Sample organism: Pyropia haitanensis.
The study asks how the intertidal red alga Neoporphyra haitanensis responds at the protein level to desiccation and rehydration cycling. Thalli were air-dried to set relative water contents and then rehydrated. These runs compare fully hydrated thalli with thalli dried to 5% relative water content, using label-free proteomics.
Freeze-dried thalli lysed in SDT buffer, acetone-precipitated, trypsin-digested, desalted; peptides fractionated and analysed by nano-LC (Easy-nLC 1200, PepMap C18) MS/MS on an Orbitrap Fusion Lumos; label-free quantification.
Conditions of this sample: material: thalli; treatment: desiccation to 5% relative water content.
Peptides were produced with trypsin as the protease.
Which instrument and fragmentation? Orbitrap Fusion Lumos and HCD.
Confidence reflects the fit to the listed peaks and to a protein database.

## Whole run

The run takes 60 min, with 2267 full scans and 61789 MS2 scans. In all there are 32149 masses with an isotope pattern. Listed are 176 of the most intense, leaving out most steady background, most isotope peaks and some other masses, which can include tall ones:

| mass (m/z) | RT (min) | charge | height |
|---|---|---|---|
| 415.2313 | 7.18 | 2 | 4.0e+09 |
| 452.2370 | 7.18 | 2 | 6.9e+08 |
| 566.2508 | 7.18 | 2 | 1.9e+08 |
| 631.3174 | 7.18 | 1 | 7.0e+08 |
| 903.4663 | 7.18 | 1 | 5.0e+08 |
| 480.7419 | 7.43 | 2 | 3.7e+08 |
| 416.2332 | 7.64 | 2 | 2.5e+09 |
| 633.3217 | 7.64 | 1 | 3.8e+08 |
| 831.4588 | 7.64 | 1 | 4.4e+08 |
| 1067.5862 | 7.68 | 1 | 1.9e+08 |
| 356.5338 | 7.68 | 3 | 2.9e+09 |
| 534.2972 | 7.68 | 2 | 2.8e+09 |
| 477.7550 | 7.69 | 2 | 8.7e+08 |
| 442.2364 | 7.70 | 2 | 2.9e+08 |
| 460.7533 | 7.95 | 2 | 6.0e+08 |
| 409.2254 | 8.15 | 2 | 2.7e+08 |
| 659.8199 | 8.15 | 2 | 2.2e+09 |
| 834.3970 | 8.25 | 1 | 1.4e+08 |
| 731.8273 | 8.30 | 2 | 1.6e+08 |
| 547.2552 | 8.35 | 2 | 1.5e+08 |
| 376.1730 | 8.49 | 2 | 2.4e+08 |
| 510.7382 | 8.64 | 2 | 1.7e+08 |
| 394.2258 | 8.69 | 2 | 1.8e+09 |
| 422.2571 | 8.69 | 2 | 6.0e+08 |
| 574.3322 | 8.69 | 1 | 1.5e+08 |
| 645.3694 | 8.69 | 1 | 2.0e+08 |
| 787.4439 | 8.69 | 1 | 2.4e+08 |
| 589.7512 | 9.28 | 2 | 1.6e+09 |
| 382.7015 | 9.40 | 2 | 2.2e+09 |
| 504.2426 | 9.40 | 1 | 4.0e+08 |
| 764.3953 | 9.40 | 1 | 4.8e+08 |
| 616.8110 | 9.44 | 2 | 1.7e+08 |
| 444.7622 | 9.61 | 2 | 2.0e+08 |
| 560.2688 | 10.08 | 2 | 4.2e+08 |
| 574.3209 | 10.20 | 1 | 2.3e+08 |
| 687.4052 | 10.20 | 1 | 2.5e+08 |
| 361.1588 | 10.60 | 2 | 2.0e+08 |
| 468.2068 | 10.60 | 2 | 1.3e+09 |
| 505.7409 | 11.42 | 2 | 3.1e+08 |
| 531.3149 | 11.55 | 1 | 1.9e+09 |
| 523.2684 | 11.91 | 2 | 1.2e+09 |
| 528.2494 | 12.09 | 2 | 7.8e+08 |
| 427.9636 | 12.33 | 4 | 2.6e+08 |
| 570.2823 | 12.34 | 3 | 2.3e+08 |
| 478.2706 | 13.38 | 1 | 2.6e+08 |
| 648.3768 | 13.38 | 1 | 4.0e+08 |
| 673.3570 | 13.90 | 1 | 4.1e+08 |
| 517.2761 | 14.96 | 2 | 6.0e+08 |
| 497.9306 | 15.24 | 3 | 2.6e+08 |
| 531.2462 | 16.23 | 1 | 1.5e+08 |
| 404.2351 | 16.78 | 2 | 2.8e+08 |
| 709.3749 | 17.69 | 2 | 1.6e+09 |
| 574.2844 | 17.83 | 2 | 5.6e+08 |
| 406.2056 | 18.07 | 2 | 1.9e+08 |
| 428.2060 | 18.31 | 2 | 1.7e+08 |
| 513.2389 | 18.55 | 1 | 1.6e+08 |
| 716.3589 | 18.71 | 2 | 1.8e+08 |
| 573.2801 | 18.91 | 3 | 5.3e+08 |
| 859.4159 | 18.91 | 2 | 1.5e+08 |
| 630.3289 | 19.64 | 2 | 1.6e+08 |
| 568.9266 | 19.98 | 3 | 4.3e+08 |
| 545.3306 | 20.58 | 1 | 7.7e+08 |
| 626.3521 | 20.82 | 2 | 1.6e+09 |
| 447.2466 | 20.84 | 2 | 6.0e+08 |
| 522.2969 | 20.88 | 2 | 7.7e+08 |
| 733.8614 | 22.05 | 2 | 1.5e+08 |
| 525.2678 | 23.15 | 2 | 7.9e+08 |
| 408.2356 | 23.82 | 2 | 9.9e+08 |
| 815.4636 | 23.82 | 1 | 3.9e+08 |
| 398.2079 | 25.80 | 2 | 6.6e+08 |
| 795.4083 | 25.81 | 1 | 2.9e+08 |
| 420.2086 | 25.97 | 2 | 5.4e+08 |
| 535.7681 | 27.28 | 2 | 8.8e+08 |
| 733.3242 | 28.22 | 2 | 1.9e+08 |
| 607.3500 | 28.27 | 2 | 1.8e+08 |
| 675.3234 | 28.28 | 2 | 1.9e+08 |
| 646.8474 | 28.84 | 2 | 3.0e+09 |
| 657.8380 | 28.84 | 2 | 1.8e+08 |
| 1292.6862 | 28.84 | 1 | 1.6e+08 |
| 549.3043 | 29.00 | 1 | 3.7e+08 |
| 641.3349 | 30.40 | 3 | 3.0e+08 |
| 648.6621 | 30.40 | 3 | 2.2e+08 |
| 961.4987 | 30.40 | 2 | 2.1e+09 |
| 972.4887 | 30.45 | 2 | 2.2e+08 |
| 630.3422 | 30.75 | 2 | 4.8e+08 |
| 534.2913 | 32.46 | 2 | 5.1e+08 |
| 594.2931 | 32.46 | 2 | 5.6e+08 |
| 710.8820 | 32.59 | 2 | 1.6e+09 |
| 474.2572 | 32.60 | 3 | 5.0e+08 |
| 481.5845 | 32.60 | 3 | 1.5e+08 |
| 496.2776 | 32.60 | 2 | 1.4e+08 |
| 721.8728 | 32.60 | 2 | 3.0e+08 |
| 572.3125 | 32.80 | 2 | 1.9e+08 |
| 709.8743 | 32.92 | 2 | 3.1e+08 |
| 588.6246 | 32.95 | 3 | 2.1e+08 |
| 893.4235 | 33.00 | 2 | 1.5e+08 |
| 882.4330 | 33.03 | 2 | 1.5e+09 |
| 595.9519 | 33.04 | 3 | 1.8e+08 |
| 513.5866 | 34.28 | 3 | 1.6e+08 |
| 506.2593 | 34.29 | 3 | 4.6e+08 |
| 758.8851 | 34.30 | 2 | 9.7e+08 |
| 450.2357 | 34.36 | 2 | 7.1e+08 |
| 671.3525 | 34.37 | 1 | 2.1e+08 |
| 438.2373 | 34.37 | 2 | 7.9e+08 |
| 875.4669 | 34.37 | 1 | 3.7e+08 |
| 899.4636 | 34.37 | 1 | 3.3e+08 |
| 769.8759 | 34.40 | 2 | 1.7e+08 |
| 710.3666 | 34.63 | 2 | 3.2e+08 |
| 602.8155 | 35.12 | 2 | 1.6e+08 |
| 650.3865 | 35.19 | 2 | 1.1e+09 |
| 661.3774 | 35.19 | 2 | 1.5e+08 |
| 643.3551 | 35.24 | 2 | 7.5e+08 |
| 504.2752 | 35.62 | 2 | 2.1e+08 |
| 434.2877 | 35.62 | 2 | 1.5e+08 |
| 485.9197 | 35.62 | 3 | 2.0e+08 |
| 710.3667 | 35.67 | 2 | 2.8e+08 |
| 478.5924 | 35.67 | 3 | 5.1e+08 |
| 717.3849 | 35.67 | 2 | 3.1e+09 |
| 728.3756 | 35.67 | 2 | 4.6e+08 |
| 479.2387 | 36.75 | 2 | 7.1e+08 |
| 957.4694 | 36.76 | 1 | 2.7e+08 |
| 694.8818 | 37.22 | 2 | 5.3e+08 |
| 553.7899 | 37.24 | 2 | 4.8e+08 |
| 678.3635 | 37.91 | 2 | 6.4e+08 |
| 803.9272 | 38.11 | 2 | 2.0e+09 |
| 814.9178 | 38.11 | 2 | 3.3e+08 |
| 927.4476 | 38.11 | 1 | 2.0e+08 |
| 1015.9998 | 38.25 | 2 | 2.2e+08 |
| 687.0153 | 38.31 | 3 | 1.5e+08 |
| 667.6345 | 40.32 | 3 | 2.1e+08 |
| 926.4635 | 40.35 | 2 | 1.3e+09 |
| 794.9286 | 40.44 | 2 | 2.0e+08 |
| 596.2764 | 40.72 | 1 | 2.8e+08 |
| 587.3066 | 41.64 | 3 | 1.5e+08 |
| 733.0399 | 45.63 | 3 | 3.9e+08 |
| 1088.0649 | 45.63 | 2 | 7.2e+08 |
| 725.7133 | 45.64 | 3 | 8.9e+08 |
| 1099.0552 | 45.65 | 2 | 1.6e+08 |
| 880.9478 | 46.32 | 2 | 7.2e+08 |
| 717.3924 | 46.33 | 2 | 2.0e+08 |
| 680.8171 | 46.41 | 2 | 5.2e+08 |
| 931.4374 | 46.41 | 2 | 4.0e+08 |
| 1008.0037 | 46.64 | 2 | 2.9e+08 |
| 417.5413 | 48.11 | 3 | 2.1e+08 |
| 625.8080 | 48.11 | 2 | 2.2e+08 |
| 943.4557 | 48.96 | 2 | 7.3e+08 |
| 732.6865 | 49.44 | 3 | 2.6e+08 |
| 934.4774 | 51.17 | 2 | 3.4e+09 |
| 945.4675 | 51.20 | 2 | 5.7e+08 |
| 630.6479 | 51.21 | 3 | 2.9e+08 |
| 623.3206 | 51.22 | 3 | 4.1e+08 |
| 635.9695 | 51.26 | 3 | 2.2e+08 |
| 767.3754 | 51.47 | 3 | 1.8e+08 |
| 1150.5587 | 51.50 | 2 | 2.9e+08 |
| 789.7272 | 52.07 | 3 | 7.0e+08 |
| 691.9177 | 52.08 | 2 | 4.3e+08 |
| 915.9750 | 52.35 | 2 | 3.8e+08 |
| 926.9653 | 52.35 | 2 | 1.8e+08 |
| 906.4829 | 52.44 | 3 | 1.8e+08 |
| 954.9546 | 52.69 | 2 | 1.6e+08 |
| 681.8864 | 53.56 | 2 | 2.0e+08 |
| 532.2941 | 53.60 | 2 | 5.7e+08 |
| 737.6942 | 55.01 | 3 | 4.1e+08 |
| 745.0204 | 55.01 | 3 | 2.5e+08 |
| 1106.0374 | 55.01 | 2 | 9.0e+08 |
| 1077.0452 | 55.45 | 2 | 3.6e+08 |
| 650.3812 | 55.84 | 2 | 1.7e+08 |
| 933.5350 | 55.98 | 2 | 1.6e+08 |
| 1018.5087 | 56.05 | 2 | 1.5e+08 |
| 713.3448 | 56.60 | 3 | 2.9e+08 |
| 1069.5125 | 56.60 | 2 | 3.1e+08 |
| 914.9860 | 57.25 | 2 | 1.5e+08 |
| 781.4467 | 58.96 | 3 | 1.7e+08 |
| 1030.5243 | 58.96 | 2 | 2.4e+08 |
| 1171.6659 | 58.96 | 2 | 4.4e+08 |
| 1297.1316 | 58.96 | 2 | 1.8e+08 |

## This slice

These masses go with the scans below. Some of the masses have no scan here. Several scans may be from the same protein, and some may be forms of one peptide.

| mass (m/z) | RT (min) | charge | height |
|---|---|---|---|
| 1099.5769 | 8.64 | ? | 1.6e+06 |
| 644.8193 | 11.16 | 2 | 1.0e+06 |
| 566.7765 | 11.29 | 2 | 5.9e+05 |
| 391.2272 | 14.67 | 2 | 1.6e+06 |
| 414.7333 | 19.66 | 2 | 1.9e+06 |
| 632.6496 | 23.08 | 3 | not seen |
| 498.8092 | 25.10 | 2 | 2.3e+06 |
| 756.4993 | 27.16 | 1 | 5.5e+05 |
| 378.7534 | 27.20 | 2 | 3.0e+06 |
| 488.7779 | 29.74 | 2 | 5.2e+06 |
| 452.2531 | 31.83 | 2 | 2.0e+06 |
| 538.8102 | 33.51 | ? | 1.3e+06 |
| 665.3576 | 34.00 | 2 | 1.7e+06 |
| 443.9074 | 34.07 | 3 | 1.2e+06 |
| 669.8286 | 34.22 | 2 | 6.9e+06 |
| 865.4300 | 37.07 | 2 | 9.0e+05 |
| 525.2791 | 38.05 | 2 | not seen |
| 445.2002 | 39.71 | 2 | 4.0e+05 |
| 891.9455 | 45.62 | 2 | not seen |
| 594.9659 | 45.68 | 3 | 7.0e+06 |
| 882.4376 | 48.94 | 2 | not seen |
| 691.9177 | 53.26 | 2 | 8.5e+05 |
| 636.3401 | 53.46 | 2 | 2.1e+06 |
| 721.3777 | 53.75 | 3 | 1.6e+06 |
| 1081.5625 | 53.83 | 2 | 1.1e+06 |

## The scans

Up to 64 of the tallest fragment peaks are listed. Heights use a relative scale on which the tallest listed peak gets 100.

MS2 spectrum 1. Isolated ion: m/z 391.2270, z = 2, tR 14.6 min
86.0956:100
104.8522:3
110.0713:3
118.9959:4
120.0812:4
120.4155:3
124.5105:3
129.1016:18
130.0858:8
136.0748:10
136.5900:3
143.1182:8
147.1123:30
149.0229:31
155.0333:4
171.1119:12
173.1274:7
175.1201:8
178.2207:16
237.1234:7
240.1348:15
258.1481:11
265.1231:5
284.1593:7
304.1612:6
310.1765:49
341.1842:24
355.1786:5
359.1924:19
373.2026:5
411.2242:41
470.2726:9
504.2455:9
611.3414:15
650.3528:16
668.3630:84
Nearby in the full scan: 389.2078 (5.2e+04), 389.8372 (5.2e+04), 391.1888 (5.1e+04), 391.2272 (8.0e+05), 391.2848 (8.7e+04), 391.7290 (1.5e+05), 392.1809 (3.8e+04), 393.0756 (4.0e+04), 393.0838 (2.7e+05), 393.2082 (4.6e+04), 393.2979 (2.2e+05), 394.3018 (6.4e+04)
Identified fragments:
147.1123  y1
310.1765  y2
411.2242  y3
611.3414  y5
668.3630  y6
171.1119  b2
258.1481  b3
129.1016  y1-H2O
130.0858  y1-NH3
650.3528  y6-H2O
240.1348  b3-H2O
143.1182  a2
359.1924  GSIT internal
86.0956  immonium L/I
136.0748  immonium Y
Putative peptide: IGSITYK (prob. 99%)

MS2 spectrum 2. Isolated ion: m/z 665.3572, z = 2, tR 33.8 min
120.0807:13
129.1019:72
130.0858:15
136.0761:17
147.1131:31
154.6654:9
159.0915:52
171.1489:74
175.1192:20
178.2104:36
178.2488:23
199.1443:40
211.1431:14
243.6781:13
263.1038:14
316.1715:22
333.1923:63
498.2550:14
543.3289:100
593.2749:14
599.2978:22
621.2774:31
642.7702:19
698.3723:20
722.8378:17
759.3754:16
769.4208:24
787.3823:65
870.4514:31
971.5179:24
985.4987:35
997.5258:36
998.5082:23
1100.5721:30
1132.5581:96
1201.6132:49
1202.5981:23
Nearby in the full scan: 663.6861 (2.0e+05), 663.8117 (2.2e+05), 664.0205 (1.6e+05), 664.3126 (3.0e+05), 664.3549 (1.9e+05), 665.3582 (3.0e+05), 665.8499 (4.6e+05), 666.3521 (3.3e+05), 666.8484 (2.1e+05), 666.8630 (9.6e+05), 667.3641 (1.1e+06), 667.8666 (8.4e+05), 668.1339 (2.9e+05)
Identified fragments:
147.1131  y1
333.1923  y2
543.3289  y4
971.5179  y8
1100.5721  y9
1201.6132  y10
787.3823  b7
997.5258  b9
129.1019  y1-H2O
130.0858  y1-NH3
211.1431  IP internal
159.0915  immonium W
Putative peptide: KTEADEIPLWK (prob. 99%)

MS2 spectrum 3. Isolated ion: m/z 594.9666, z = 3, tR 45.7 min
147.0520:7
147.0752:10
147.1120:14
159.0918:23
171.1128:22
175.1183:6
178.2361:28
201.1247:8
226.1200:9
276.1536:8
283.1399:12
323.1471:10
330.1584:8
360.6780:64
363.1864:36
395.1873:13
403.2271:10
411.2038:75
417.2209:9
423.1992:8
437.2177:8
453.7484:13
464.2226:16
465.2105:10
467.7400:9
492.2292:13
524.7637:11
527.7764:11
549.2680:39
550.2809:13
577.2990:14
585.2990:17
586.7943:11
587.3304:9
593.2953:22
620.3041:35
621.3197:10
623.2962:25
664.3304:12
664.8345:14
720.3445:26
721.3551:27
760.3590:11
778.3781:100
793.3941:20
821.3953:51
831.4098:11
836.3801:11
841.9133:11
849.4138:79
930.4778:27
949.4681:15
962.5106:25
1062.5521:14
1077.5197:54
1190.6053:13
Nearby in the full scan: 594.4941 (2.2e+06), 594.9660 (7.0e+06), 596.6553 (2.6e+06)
Identified fragments:
147.1120  y1
276.1536  y2
363.1864  y3
549.2680  y4
620.3041  y5
721.3551  y6
778.3781  y7
849.4138  y8
962.5106  y9
1077.5197  y10
1190.6053  y11
664.3304  y12²⁺
821.3953  b7
411.2038  b7²⁺
467.7400  b8²⁺
1062.5521  b10
760.3590  y7-H2O
831.4098  y8-H2O
586.7943  y11-H2O²⁺
171.1128  a2
437.2177  AHID internal
720.3445  PWAHID internal
159.0918  immonium W
664.8345  y12²⁺ M+1
Putative peptide: TPWAHIDIAGTAWSEK (prob. 99%)

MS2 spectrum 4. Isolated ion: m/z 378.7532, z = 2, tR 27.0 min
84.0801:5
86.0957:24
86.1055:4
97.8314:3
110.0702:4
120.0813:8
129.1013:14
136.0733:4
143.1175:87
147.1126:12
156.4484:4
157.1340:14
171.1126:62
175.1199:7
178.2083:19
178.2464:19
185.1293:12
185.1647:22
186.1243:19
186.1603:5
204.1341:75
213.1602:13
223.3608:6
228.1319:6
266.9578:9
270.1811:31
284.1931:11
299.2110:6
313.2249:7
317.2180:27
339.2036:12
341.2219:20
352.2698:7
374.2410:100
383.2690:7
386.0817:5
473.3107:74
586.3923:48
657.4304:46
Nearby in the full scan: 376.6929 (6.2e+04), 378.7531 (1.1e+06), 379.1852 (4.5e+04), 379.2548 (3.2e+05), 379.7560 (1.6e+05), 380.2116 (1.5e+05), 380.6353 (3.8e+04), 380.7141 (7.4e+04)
Identified fragments:
147.1126  y1
204.1341  y2
317.2180  y3
374.2410  y4
473.3107  y5
586.3923  y6
657.4304  y7
171.1126  b2
284.1931  b3
383.2690  b4
129.1013  y1-H2O
186.1243  y2-H2O
143.1175  a2
157.1340  AL-CO internal
185.1293  AL internal
185.1647  LV-CO internal
213.1602  LV internal
228.1319  GLG internal
270.1811  LVG internal
84.0801  immonium K-NH3
86.0957  immonium L/I
Putative peptide: VALVGLGK (prob. 99%)

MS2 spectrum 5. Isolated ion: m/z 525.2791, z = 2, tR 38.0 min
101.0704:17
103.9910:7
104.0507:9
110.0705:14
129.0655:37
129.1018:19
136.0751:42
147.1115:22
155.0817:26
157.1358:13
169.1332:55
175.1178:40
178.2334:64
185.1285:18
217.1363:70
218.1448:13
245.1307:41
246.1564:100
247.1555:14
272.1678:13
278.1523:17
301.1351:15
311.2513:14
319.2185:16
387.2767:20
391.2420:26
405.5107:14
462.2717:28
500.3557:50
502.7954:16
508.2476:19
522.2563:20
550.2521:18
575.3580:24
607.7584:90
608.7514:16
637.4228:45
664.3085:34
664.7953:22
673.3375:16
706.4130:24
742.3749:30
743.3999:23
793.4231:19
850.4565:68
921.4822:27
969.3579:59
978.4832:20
Identified fragments:
147.1115  y1
278.1523  y2
391.2420  y3
462.2717  y4
575.3580  y5
706.4130  y6
793.4231  y7
850.4565  y8
921.4822  y9
129.0655  b2
129.1018  y1-H2O
101.0704  a2
104.0507  immonium M
Putative peptide: AGAGSMIALMK (prob. 99%)

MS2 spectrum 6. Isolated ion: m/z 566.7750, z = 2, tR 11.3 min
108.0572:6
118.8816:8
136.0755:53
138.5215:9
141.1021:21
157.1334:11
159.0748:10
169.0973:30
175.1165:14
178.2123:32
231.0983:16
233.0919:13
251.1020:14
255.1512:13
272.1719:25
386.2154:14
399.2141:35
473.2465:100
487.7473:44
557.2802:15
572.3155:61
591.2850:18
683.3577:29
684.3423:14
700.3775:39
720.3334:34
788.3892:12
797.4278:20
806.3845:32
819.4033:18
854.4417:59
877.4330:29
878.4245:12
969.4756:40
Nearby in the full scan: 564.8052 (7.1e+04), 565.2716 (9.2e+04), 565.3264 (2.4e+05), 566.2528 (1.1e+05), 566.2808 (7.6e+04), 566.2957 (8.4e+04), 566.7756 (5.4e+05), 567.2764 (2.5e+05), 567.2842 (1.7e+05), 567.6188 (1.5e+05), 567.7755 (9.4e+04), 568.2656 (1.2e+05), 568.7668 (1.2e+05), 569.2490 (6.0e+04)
Identified fragments:
175.1165  y1
272.1719  y2
386.2154  y3
473.2465  y4
572.3155  y5
700.3775  y6
797.4278  y7
399.2141  y7²⁺
854.4417  y8
969.4756  y9
251.1020  a2
136.0755  immonium Y
Putative peptide: YDGPQVSNPR (prob. 99%)

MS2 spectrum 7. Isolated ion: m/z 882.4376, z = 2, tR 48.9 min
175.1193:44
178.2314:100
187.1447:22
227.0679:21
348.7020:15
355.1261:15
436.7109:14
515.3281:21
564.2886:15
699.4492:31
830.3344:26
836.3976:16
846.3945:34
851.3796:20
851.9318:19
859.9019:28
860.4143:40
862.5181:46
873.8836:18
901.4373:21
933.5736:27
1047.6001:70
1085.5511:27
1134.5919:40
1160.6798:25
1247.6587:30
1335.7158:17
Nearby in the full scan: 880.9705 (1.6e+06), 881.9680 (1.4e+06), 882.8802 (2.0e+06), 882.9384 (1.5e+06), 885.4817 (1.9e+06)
Identified fragments:
175.1193  y1
515.3281  y4
699.4492  y6
862.5181  y7
1047.6001  y9
1160.6798  y10
227.0679  b2-H2O
355.1261  b3-H2O
Putative peptide: EDQDDINAYALLVQR isolated at M+1 (prob. 90%)

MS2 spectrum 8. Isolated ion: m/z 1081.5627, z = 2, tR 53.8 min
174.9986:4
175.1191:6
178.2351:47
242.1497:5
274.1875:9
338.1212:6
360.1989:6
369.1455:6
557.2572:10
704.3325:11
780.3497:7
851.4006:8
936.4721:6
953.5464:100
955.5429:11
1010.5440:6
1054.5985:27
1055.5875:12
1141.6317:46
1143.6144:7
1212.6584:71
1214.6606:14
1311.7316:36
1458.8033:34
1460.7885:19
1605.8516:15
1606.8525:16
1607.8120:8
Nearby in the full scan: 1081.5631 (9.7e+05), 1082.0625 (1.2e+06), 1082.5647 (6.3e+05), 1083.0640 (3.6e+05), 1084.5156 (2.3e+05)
Identified fragments:
175.1191  y1
274.1875  y2
953.5464  y9
1054.5985  y10
1141.6317  y11
1212.6584  y12
1311.7316  y13
1458.8033  y14
1605.8516  y15
242.1497  b3
557.2572  b6
704.3325  b7
851.4006  b8
1606.8525  y15 M+1
Putative peptide: AVADAEFFVASTPPTLAGE(me)VR (prob. 80%)

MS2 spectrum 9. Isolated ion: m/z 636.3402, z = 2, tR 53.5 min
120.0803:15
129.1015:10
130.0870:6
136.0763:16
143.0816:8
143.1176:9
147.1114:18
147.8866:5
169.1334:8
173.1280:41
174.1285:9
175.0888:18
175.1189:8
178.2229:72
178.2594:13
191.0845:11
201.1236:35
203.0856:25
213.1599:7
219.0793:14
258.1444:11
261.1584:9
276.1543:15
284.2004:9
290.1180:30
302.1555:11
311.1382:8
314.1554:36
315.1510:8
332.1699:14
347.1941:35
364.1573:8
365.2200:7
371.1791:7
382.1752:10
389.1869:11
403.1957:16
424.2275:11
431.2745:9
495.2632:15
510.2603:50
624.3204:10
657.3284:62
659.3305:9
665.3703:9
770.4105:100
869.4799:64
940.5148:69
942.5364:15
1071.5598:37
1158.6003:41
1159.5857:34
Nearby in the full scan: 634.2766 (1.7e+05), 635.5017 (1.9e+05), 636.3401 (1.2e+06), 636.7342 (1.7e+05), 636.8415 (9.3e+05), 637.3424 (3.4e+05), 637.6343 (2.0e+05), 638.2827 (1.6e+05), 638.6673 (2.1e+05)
Identified fragments:
147.1114  y1
276.1543  y2
347.1941  y3
510.2603  y4
657.3284  y5
770.4105  y6
869.4799  y7
940.5148  y8
1071.5598  y9
1158.6003  y10
201.1236  b2
332.1699  b3
403.1957  b4
129.1015  y1-H2O
130.0870  y1-NH3
258.1444  y2-H2O
314.1554  b3-H2O
173.1280  a2
175.0888  MA-CO internal
191.0845  SM-CO internal
203.0856  MA internal
213.1599  VL internal
219.0793  SM internal
261.1584  LF internal
284.2004  AVL internal
290.1180  SMA internal
302.1555  MAV internal
311.1382  FY internal
382.1752  FYA internal
389.1869  SMAV internal
424.2275  LFY internal
495.2632  LFYA internal
120.0803  immonium F
136.0763  immonium Y
Putative peptide: LSMAVLFYAEK (prob. 99%)

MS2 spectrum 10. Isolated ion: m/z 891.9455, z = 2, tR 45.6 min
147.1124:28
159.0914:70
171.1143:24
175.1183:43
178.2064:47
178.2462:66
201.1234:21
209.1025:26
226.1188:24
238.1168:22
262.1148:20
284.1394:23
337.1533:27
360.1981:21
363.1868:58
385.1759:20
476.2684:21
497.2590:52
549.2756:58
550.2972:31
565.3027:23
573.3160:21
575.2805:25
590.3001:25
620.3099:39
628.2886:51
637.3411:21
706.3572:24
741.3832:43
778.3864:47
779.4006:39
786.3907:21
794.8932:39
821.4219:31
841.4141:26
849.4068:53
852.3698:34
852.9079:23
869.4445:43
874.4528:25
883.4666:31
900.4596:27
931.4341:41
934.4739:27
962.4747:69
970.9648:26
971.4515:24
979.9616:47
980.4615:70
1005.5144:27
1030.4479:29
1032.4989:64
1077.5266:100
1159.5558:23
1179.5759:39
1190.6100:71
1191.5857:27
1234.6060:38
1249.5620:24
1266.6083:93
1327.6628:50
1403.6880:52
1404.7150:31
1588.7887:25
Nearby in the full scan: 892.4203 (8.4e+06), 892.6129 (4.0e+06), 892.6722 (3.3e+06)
Same neutral mass as scan 3, at another charge and at about the same time. Recurring here: that scan's y1, y3, y4, y5, y7, y8, y10 and y11.
Identified fragments:
147.1124  y1
363.1868  y3
549.2756  y4
620.3099  y5
778.3864  y7
849.4068  y8
1077.5266  y10
1190.6100  y11
1327.6628  y12
841.4141  y15²⁺
706.3572  b6
934.4739  b8
1005.5144  b9
1234.6060  b12
575.2805  b5-H2O
171.1143  a2
159.0914  immonium W
Putative peptide: TPWAHIDIAGTAWSEK (prob. 99%)

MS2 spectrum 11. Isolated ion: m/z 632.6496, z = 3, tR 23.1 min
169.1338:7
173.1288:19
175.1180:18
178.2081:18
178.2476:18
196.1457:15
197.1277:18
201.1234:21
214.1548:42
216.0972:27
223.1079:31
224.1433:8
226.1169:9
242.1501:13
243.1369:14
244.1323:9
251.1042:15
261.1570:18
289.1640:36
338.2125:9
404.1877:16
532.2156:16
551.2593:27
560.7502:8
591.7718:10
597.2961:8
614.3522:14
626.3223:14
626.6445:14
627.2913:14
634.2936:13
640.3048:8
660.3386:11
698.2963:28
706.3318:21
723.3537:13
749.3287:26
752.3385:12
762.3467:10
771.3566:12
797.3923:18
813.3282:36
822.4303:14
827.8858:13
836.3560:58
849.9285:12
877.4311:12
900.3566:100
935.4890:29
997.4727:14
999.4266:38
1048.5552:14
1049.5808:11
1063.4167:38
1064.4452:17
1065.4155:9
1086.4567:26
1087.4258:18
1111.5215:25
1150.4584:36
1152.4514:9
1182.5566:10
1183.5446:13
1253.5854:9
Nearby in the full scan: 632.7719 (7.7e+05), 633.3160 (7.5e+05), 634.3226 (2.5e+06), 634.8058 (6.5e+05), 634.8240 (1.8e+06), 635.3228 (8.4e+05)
Identified fragments:
261.1570  y2
660.3386  y6
797.3923  y7
997.4727  y9
1111.5215  y10
1182.5566  y11
591.7718  y11²⁺
1253.5854  y12
627.2913  y12²⁺
706.3318  y14²⁺
242.1501  b2
244.1323  y2-NH3
762.3467  y15-NH3²⁺
224.1433  b2-H2O
338.2125  b3-NH3
752.3385  b15-H2O²⁺
214.1548  a2
626.6445  prec-NH3³⁺
Putative peptide: QILESAAANAEHNDGLNK isolated at M+1 (prob. 99%)

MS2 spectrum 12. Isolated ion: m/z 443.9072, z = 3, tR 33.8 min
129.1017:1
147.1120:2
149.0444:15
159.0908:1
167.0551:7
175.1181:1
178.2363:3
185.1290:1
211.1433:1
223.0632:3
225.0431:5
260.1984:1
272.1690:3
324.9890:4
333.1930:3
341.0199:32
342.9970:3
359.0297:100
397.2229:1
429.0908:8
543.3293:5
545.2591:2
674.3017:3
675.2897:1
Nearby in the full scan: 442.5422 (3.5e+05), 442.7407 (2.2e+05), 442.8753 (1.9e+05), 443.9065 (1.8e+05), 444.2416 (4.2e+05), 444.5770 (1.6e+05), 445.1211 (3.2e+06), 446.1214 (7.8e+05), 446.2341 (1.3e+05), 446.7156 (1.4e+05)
The same neutral mass as scan 2, in a different charge state and at about the same time. Shared peaks include scan 2's y1, y2 and y4.
Identified fragments:
147.1120  y1
333.1930  y2
543.3293  y4
272.1690  y4²⁺
545.2591  b5
674.3017  b6
129.1017  y1-H2O
159.0908  immonium W
Putative peptide: KTEADEIPLWK (prob. 90%)

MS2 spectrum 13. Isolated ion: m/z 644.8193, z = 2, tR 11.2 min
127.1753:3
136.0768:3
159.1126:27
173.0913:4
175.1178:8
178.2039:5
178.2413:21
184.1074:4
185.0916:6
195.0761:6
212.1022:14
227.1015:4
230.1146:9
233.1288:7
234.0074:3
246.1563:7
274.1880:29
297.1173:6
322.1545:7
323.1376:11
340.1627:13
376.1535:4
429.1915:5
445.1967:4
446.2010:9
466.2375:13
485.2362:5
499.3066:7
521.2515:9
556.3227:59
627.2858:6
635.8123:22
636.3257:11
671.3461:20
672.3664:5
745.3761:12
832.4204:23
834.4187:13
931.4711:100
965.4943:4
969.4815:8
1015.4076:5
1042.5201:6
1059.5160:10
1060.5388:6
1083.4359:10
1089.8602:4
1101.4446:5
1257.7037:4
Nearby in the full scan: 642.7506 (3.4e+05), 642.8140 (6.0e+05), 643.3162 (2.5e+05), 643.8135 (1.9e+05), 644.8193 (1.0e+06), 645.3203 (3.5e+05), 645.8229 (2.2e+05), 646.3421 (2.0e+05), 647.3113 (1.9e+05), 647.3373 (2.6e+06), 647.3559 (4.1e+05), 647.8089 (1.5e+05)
Identified fragments:
175.1178  y1
499.3066  y4
556.3227  y5
671.3461  y6
834.4187  y7
931.4711  y8
466.2375  y8²⁺
1059.5160  y9
230.1146  b2
212.1022  b2-H2O
340.1627  b3-H2O
635.8123  prec-H2O²⁺
376.1535  PYN(deam) internal
136.0768  immonium Y
Putative peptide: QTQPYN(deam)GPVQR (prob. 99%)

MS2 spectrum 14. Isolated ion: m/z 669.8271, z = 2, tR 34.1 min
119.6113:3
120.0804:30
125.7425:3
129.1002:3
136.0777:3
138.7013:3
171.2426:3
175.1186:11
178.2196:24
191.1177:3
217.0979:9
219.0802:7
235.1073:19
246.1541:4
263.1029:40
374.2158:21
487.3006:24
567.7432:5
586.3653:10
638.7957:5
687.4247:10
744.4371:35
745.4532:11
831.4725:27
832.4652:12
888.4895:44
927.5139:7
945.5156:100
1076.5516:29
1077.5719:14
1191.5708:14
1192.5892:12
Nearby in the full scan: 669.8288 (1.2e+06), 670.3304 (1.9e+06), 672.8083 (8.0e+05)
Identified fragments:
175.1186  y1
246.1541  y2
374.2158  y4
487.3006  y5
586.3653  y6
687.4247  y7
744.4371  y8
831.4725  y9
888.4895  y10
945.5156  y11
1076.5516  y12
1191.5708  y13
263.1029  b2
927.5139  y11-H2O
235.1073  a2
120.0804  immonium F
Putative peptide: FDMGGSGTVLGAAR (prob. 99%)

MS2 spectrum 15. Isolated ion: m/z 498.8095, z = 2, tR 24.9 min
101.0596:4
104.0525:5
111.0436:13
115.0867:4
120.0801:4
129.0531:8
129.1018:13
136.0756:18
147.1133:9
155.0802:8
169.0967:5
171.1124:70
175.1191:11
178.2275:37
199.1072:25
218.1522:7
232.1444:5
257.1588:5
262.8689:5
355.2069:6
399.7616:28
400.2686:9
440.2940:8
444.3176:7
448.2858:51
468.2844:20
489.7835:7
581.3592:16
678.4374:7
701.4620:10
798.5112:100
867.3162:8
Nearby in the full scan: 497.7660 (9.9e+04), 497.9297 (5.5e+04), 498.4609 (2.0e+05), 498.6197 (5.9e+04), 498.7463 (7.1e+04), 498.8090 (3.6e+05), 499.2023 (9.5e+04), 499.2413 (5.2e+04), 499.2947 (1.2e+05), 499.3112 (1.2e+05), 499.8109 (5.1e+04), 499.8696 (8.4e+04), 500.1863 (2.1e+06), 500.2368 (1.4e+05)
Identified fragments:
147.1133  y1
218.1522  y2
444.3176  y4
701.4620  y7
798.5112  y8
399.7616  y8²⁺
448.2858  y9²⁺
199.1072  b2
129.1018  y1-H2O
171.1124  a2
169.0967  PA internal
468.2844  PASVL internal
Putative peptide: TPPASVLIAK (prob. 90%)

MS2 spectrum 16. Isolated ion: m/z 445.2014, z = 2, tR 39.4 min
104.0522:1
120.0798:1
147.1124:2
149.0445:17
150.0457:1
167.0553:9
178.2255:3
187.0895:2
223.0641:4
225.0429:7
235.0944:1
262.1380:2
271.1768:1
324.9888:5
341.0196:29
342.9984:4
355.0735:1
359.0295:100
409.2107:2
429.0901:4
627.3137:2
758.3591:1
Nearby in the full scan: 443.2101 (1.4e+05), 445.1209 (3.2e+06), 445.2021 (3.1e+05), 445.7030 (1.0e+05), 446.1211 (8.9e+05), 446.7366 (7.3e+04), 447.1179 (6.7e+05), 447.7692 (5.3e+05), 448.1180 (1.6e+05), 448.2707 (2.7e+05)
Identified fragments:
147.1124  y1
262.1380  y2
409.2107  y3
627.3137  y5
758.3591  y6
235.0944  a2
104.0522  immonium M
120.0798  immonium F
Putative peptide: MMAFFDK (prob. 90%)

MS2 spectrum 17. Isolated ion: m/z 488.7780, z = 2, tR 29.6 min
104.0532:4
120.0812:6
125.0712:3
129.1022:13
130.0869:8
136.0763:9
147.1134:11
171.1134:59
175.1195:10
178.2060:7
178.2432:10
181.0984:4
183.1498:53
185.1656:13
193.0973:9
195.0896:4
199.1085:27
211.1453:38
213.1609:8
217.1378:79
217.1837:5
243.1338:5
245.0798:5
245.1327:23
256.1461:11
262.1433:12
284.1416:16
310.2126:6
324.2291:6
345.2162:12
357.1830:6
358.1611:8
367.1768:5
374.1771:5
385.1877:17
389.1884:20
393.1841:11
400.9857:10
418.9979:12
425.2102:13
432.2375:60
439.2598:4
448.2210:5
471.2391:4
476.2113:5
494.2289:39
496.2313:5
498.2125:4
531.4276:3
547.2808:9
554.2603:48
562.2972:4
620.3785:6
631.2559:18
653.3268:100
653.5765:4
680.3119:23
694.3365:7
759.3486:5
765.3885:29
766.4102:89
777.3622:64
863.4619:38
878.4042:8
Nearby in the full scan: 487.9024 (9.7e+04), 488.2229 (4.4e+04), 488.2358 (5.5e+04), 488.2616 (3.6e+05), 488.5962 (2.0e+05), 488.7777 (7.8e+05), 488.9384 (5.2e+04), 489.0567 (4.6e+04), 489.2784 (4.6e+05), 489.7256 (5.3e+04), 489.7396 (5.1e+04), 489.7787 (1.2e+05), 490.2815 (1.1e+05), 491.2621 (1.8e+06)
Identified fragments:
175.1195  y1
425.2102  y3
554.2603  y4
653.3268  y5
766.4102  y6
863.4619  y7
432.2375  y7²⁺
211.1453  b2
324.2291  b3
183.1498  a2
310.2126  PLV internal
439.2598  PLVE internal
136.0763  immonium Y
Putative peptide: LPLVESYR (prob. 99%)

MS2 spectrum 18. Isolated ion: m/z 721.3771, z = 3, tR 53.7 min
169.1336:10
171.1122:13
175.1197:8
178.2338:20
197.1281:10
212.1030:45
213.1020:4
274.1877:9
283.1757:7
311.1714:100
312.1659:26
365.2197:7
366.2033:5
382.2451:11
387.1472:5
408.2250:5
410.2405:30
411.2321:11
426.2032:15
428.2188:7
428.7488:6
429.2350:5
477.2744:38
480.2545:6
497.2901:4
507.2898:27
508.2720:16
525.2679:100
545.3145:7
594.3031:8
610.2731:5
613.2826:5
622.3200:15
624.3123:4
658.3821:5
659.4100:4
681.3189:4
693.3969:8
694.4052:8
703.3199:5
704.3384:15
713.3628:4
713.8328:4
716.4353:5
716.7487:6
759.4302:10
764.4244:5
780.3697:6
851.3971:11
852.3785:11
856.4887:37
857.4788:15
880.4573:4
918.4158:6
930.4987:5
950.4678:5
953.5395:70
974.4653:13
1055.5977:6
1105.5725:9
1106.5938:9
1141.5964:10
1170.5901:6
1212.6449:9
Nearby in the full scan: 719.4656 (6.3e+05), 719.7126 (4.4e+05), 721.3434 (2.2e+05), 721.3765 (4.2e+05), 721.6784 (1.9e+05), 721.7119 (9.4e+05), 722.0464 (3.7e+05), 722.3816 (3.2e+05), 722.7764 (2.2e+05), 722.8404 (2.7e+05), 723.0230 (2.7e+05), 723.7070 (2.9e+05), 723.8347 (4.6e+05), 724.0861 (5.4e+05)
Identified fragments:
175.1197  y1
274.1877  y2
545.3145  y5
658.3821  y6
759.4302  y7
856.4887  y8
428.7488  y8²⁺
953.5395  y9
477.2744  y9²⁺
1212.6449  y12
171.1122  b2
428.2188  b5
704.3384  b7
851.3971  b8
950.4678  b9
Putative peptide: AVADAEFFVASTPPTLAGE(me)VR (prob. 85%)

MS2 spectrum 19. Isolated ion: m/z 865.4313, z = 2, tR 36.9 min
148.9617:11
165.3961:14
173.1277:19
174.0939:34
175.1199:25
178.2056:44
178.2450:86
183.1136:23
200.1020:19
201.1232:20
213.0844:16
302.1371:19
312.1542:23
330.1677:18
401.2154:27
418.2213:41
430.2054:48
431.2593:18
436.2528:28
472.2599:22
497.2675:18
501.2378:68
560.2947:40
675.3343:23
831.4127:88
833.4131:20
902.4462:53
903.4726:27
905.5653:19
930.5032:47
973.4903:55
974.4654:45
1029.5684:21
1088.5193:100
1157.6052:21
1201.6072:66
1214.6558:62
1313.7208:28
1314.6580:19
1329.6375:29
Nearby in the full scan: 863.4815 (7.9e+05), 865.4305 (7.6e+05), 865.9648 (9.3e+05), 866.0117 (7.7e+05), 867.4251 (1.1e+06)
Identified fragments:
175.1199  y1
560.2947  y4
675.3343  y5
831.4127  y7
902.4462  y8
973.4903  y9
1088.5193  y10
1201.6072  y11
1329.6375  y12
201.1232  b2
330.1677  b3
183.1136  b2-H2O
312.1542  b3-H2O
173.1277  a2
200.1020  AQ internal
302.1371  TEA internal
Putative peptide: VTEAQLDAAGVDQAWR (prob. 99%)

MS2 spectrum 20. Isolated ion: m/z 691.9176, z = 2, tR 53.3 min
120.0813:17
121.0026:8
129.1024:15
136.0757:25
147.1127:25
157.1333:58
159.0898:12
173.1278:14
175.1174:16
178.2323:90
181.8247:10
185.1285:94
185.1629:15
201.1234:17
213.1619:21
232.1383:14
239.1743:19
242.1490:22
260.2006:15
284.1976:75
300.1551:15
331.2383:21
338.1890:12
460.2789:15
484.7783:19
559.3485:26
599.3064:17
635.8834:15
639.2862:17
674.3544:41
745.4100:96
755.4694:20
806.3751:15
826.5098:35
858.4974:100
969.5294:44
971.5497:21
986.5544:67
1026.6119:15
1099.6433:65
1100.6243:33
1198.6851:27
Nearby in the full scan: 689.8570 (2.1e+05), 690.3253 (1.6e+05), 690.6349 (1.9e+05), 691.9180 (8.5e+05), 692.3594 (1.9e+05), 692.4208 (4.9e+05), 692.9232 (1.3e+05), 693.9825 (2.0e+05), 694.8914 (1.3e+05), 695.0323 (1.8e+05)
Identified fragments:
147.1127  y1
260.2006  y2
331.2383  y3
460.2789  y4
559.3485  y5
745.4100  y7
858.4974  y8
986.5544  y9
1099.6433  y10
185.1285  b2
284.1976  b3
129.1024  y1-H2O
969.5294  y9-NH3
484.7783  y9-H2O²⁺
157.1333  a2
213.1619  LV internal
242.1490  LQ internal
300.1551  LAD internal
Putative peptide: ALVLQLADVEAIK (prob. 99%)

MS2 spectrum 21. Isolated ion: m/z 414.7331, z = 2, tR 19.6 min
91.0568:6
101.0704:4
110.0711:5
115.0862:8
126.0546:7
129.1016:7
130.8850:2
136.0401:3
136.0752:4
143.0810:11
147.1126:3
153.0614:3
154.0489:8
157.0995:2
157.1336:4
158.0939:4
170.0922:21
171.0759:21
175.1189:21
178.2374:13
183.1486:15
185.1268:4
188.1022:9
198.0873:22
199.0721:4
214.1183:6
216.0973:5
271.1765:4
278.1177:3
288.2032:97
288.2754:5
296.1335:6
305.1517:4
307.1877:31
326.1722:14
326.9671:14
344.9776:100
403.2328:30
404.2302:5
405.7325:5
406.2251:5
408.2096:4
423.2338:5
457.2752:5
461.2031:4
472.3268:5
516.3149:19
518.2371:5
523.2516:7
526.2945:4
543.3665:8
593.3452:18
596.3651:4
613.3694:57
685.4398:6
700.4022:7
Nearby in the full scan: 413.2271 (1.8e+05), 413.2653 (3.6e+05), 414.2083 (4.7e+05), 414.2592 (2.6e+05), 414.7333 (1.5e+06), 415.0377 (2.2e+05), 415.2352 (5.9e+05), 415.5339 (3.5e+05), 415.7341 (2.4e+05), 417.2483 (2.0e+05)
Identified fragments:
175.1189  y1
288.2032  y2
403.2328  y3
516.3149  y4
613.3694  y5
307.1877  y5²⁺
700.4022  y6
216.0973  b2
158.0939  y1-NH3
271.1765  y2-NH3
198.0873  b2-H2O
199.0721  b2-NH3
523.2516  b5-H2O
101.0704  a1
188.1022  a2
405.7325  prec-H2O²⁺
406.2251  prec-NH3²⁺
326.1722  PID internal
Putative peptide: QSPIDLR (prob. 99%)

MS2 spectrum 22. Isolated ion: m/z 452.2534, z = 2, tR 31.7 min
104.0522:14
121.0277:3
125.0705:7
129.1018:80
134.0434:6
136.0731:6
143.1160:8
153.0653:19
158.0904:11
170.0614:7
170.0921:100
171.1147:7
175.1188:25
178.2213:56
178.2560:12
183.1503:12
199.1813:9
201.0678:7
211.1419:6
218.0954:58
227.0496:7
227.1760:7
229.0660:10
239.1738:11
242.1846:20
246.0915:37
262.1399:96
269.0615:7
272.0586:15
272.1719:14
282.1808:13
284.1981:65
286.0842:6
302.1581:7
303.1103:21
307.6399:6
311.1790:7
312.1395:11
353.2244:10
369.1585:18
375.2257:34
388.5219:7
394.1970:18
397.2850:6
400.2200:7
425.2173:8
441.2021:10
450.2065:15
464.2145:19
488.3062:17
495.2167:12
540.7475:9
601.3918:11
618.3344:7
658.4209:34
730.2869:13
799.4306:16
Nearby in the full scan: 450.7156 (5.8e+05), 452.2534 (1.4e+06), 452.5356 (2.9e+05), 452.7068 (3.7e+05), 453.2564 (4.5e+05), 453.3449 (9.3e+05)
Identified fragments:
134.0434  y1
262.1399  y2
375.2257  y3
488.3062  y4
601.3918  y5
658.4209  y6
246.0915  b2
303.1103  b3
229.0660  b2-NH3
286.0842  b3-NH3
218.0954  a2
284.1981  GIL internal
104.0522  immonium M
Putative peptide: NMGILIKD (prob. 99%)

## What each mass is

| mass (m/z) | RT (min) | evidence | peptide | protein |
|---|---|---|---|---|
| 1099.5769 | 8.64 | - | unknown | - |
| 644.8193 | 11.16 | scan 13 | QTQPYN(deam)GPVQR | Uncharacterized protein (A0ACC3BI88) |
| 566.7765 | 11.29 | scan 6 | YDGPQVSNPR | Uncharacterized protein (A0ACC3BI88) |
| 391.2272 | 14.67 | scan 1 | IGSITYK | rpl11 |
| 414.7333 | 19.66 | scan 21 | QSPIDLR | Uncharacterized protein (A0ACC3BI88) |
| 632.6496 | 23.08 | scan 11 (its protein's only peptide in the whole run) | QILESAAANAEHNDGLNK isolated at M+1 | rpl22 (rests on one peptide) |
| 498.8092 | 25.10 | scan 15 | TPPASVLIAK | rpl11 |
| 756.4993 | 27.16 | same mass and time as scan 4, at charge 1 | VALVGLGK | Uncharacterized protein (A0ACC3C6Y4) |
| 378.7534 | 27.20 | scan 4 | VALVGLGK | Uncharacterized protein (A0ACC3C6Y4) |
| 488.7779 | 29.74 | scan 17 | LPLVESYR | Uncharacterized protein (A0ACC3C6Y4) |
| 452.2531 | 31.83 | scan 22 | NMGILIKD | rpl11 |
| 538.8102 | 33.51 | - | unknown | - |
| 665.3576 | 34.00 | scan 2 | KTEADEIPLWK | Uncharacterized protein (A0ACC3BYT0) |
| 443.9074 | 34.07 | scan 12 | KTEADEIPLWK | Uncharacterized protein (A0ACC3BYT0) |
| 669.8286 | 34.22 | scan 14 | FDMGGSGTVLGAAR | Uncharacterized protein (A0ACC3C6Y4) |
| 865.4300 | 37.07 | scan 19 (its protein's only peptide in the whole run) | VTEAQLDAAGVDQAWR | Uncharacterized protein (A0ACC3C390) (rests on one peptide) |
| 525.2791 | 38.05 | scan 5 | AGAGSMIALMK | Uncharacterized protein (A0ACC3C6Y4) |
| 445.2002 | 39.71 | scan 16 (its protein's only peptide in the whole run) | MMAFFDK | Uncharacterized protein (A0ACC3BUX5) (rests on one peptide) |
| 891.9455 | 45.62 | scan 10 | TPWAHIDIAGTAWSEK | Uncharacterized protein (A0ACC3C6Y4) |
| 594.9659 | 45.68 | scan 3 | TPWAHIDIAGTAWSEK | Uncharacterized protein (A0ACC3C6Y4) |
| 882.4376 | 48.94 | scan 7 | EDQDDINAYALLVQR isolated at M+1 | Uncharacterized protein (A0ACC3C2W1) |
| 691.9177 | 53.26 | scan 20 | ALVLQLADVEAIK | Uncharacterized protein (A0ACC3BXS2) |
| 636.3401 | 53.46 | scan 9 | LSMAVLFYAEK | Uncharacterized protein (A0ACC3BX61) |
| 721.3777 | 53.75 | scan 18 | AVADAEFFVASTPPTLAGE(me)VR | Uncharacterized protein (A0ACC3BX61) |
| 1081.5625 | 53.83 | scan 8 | AVADAEFFVASTPPTLAGE(me)VR (uncertain) | Uncharacterized protein (A0ACC3BX61), if the peptide is right |

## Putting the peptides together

- Scans 1, 15 and 22: 3 peptides of Large ribosomal subunit protein uL11c (rpl11, M9PS16, Pyropia haitanensis). These scans cover residues 72-81, 97-103 and 134-141 of its 141 residues.
- Scans 3, 4, 5, 10, 14 and 17: 5 peptides of Uncharacterized protein (I4F81_008087, A0ACC3C6Y4, Pyropia yezoensis). These scans cover residues 194-201, 407-431, 547-554 and 588-603 of its 631 residues.
- Scans 6, 13 and 21: 3 peptides of Uncharacterized protein (I4F81_000204, A0ACC3BI88, Pyropia yezoensis). These scans cover residues 447-456, 473-479 and 1084-1094 of its 1610 residues.
- Scans 9 and 18: 2 peptides of Uncharacterized protein (I4F81_004899, A0ACC3BX61, Pyropia yezoensis). These scans cover residues 76-86 and 392-412 of its 434 residues. Scan 8 may belong here too.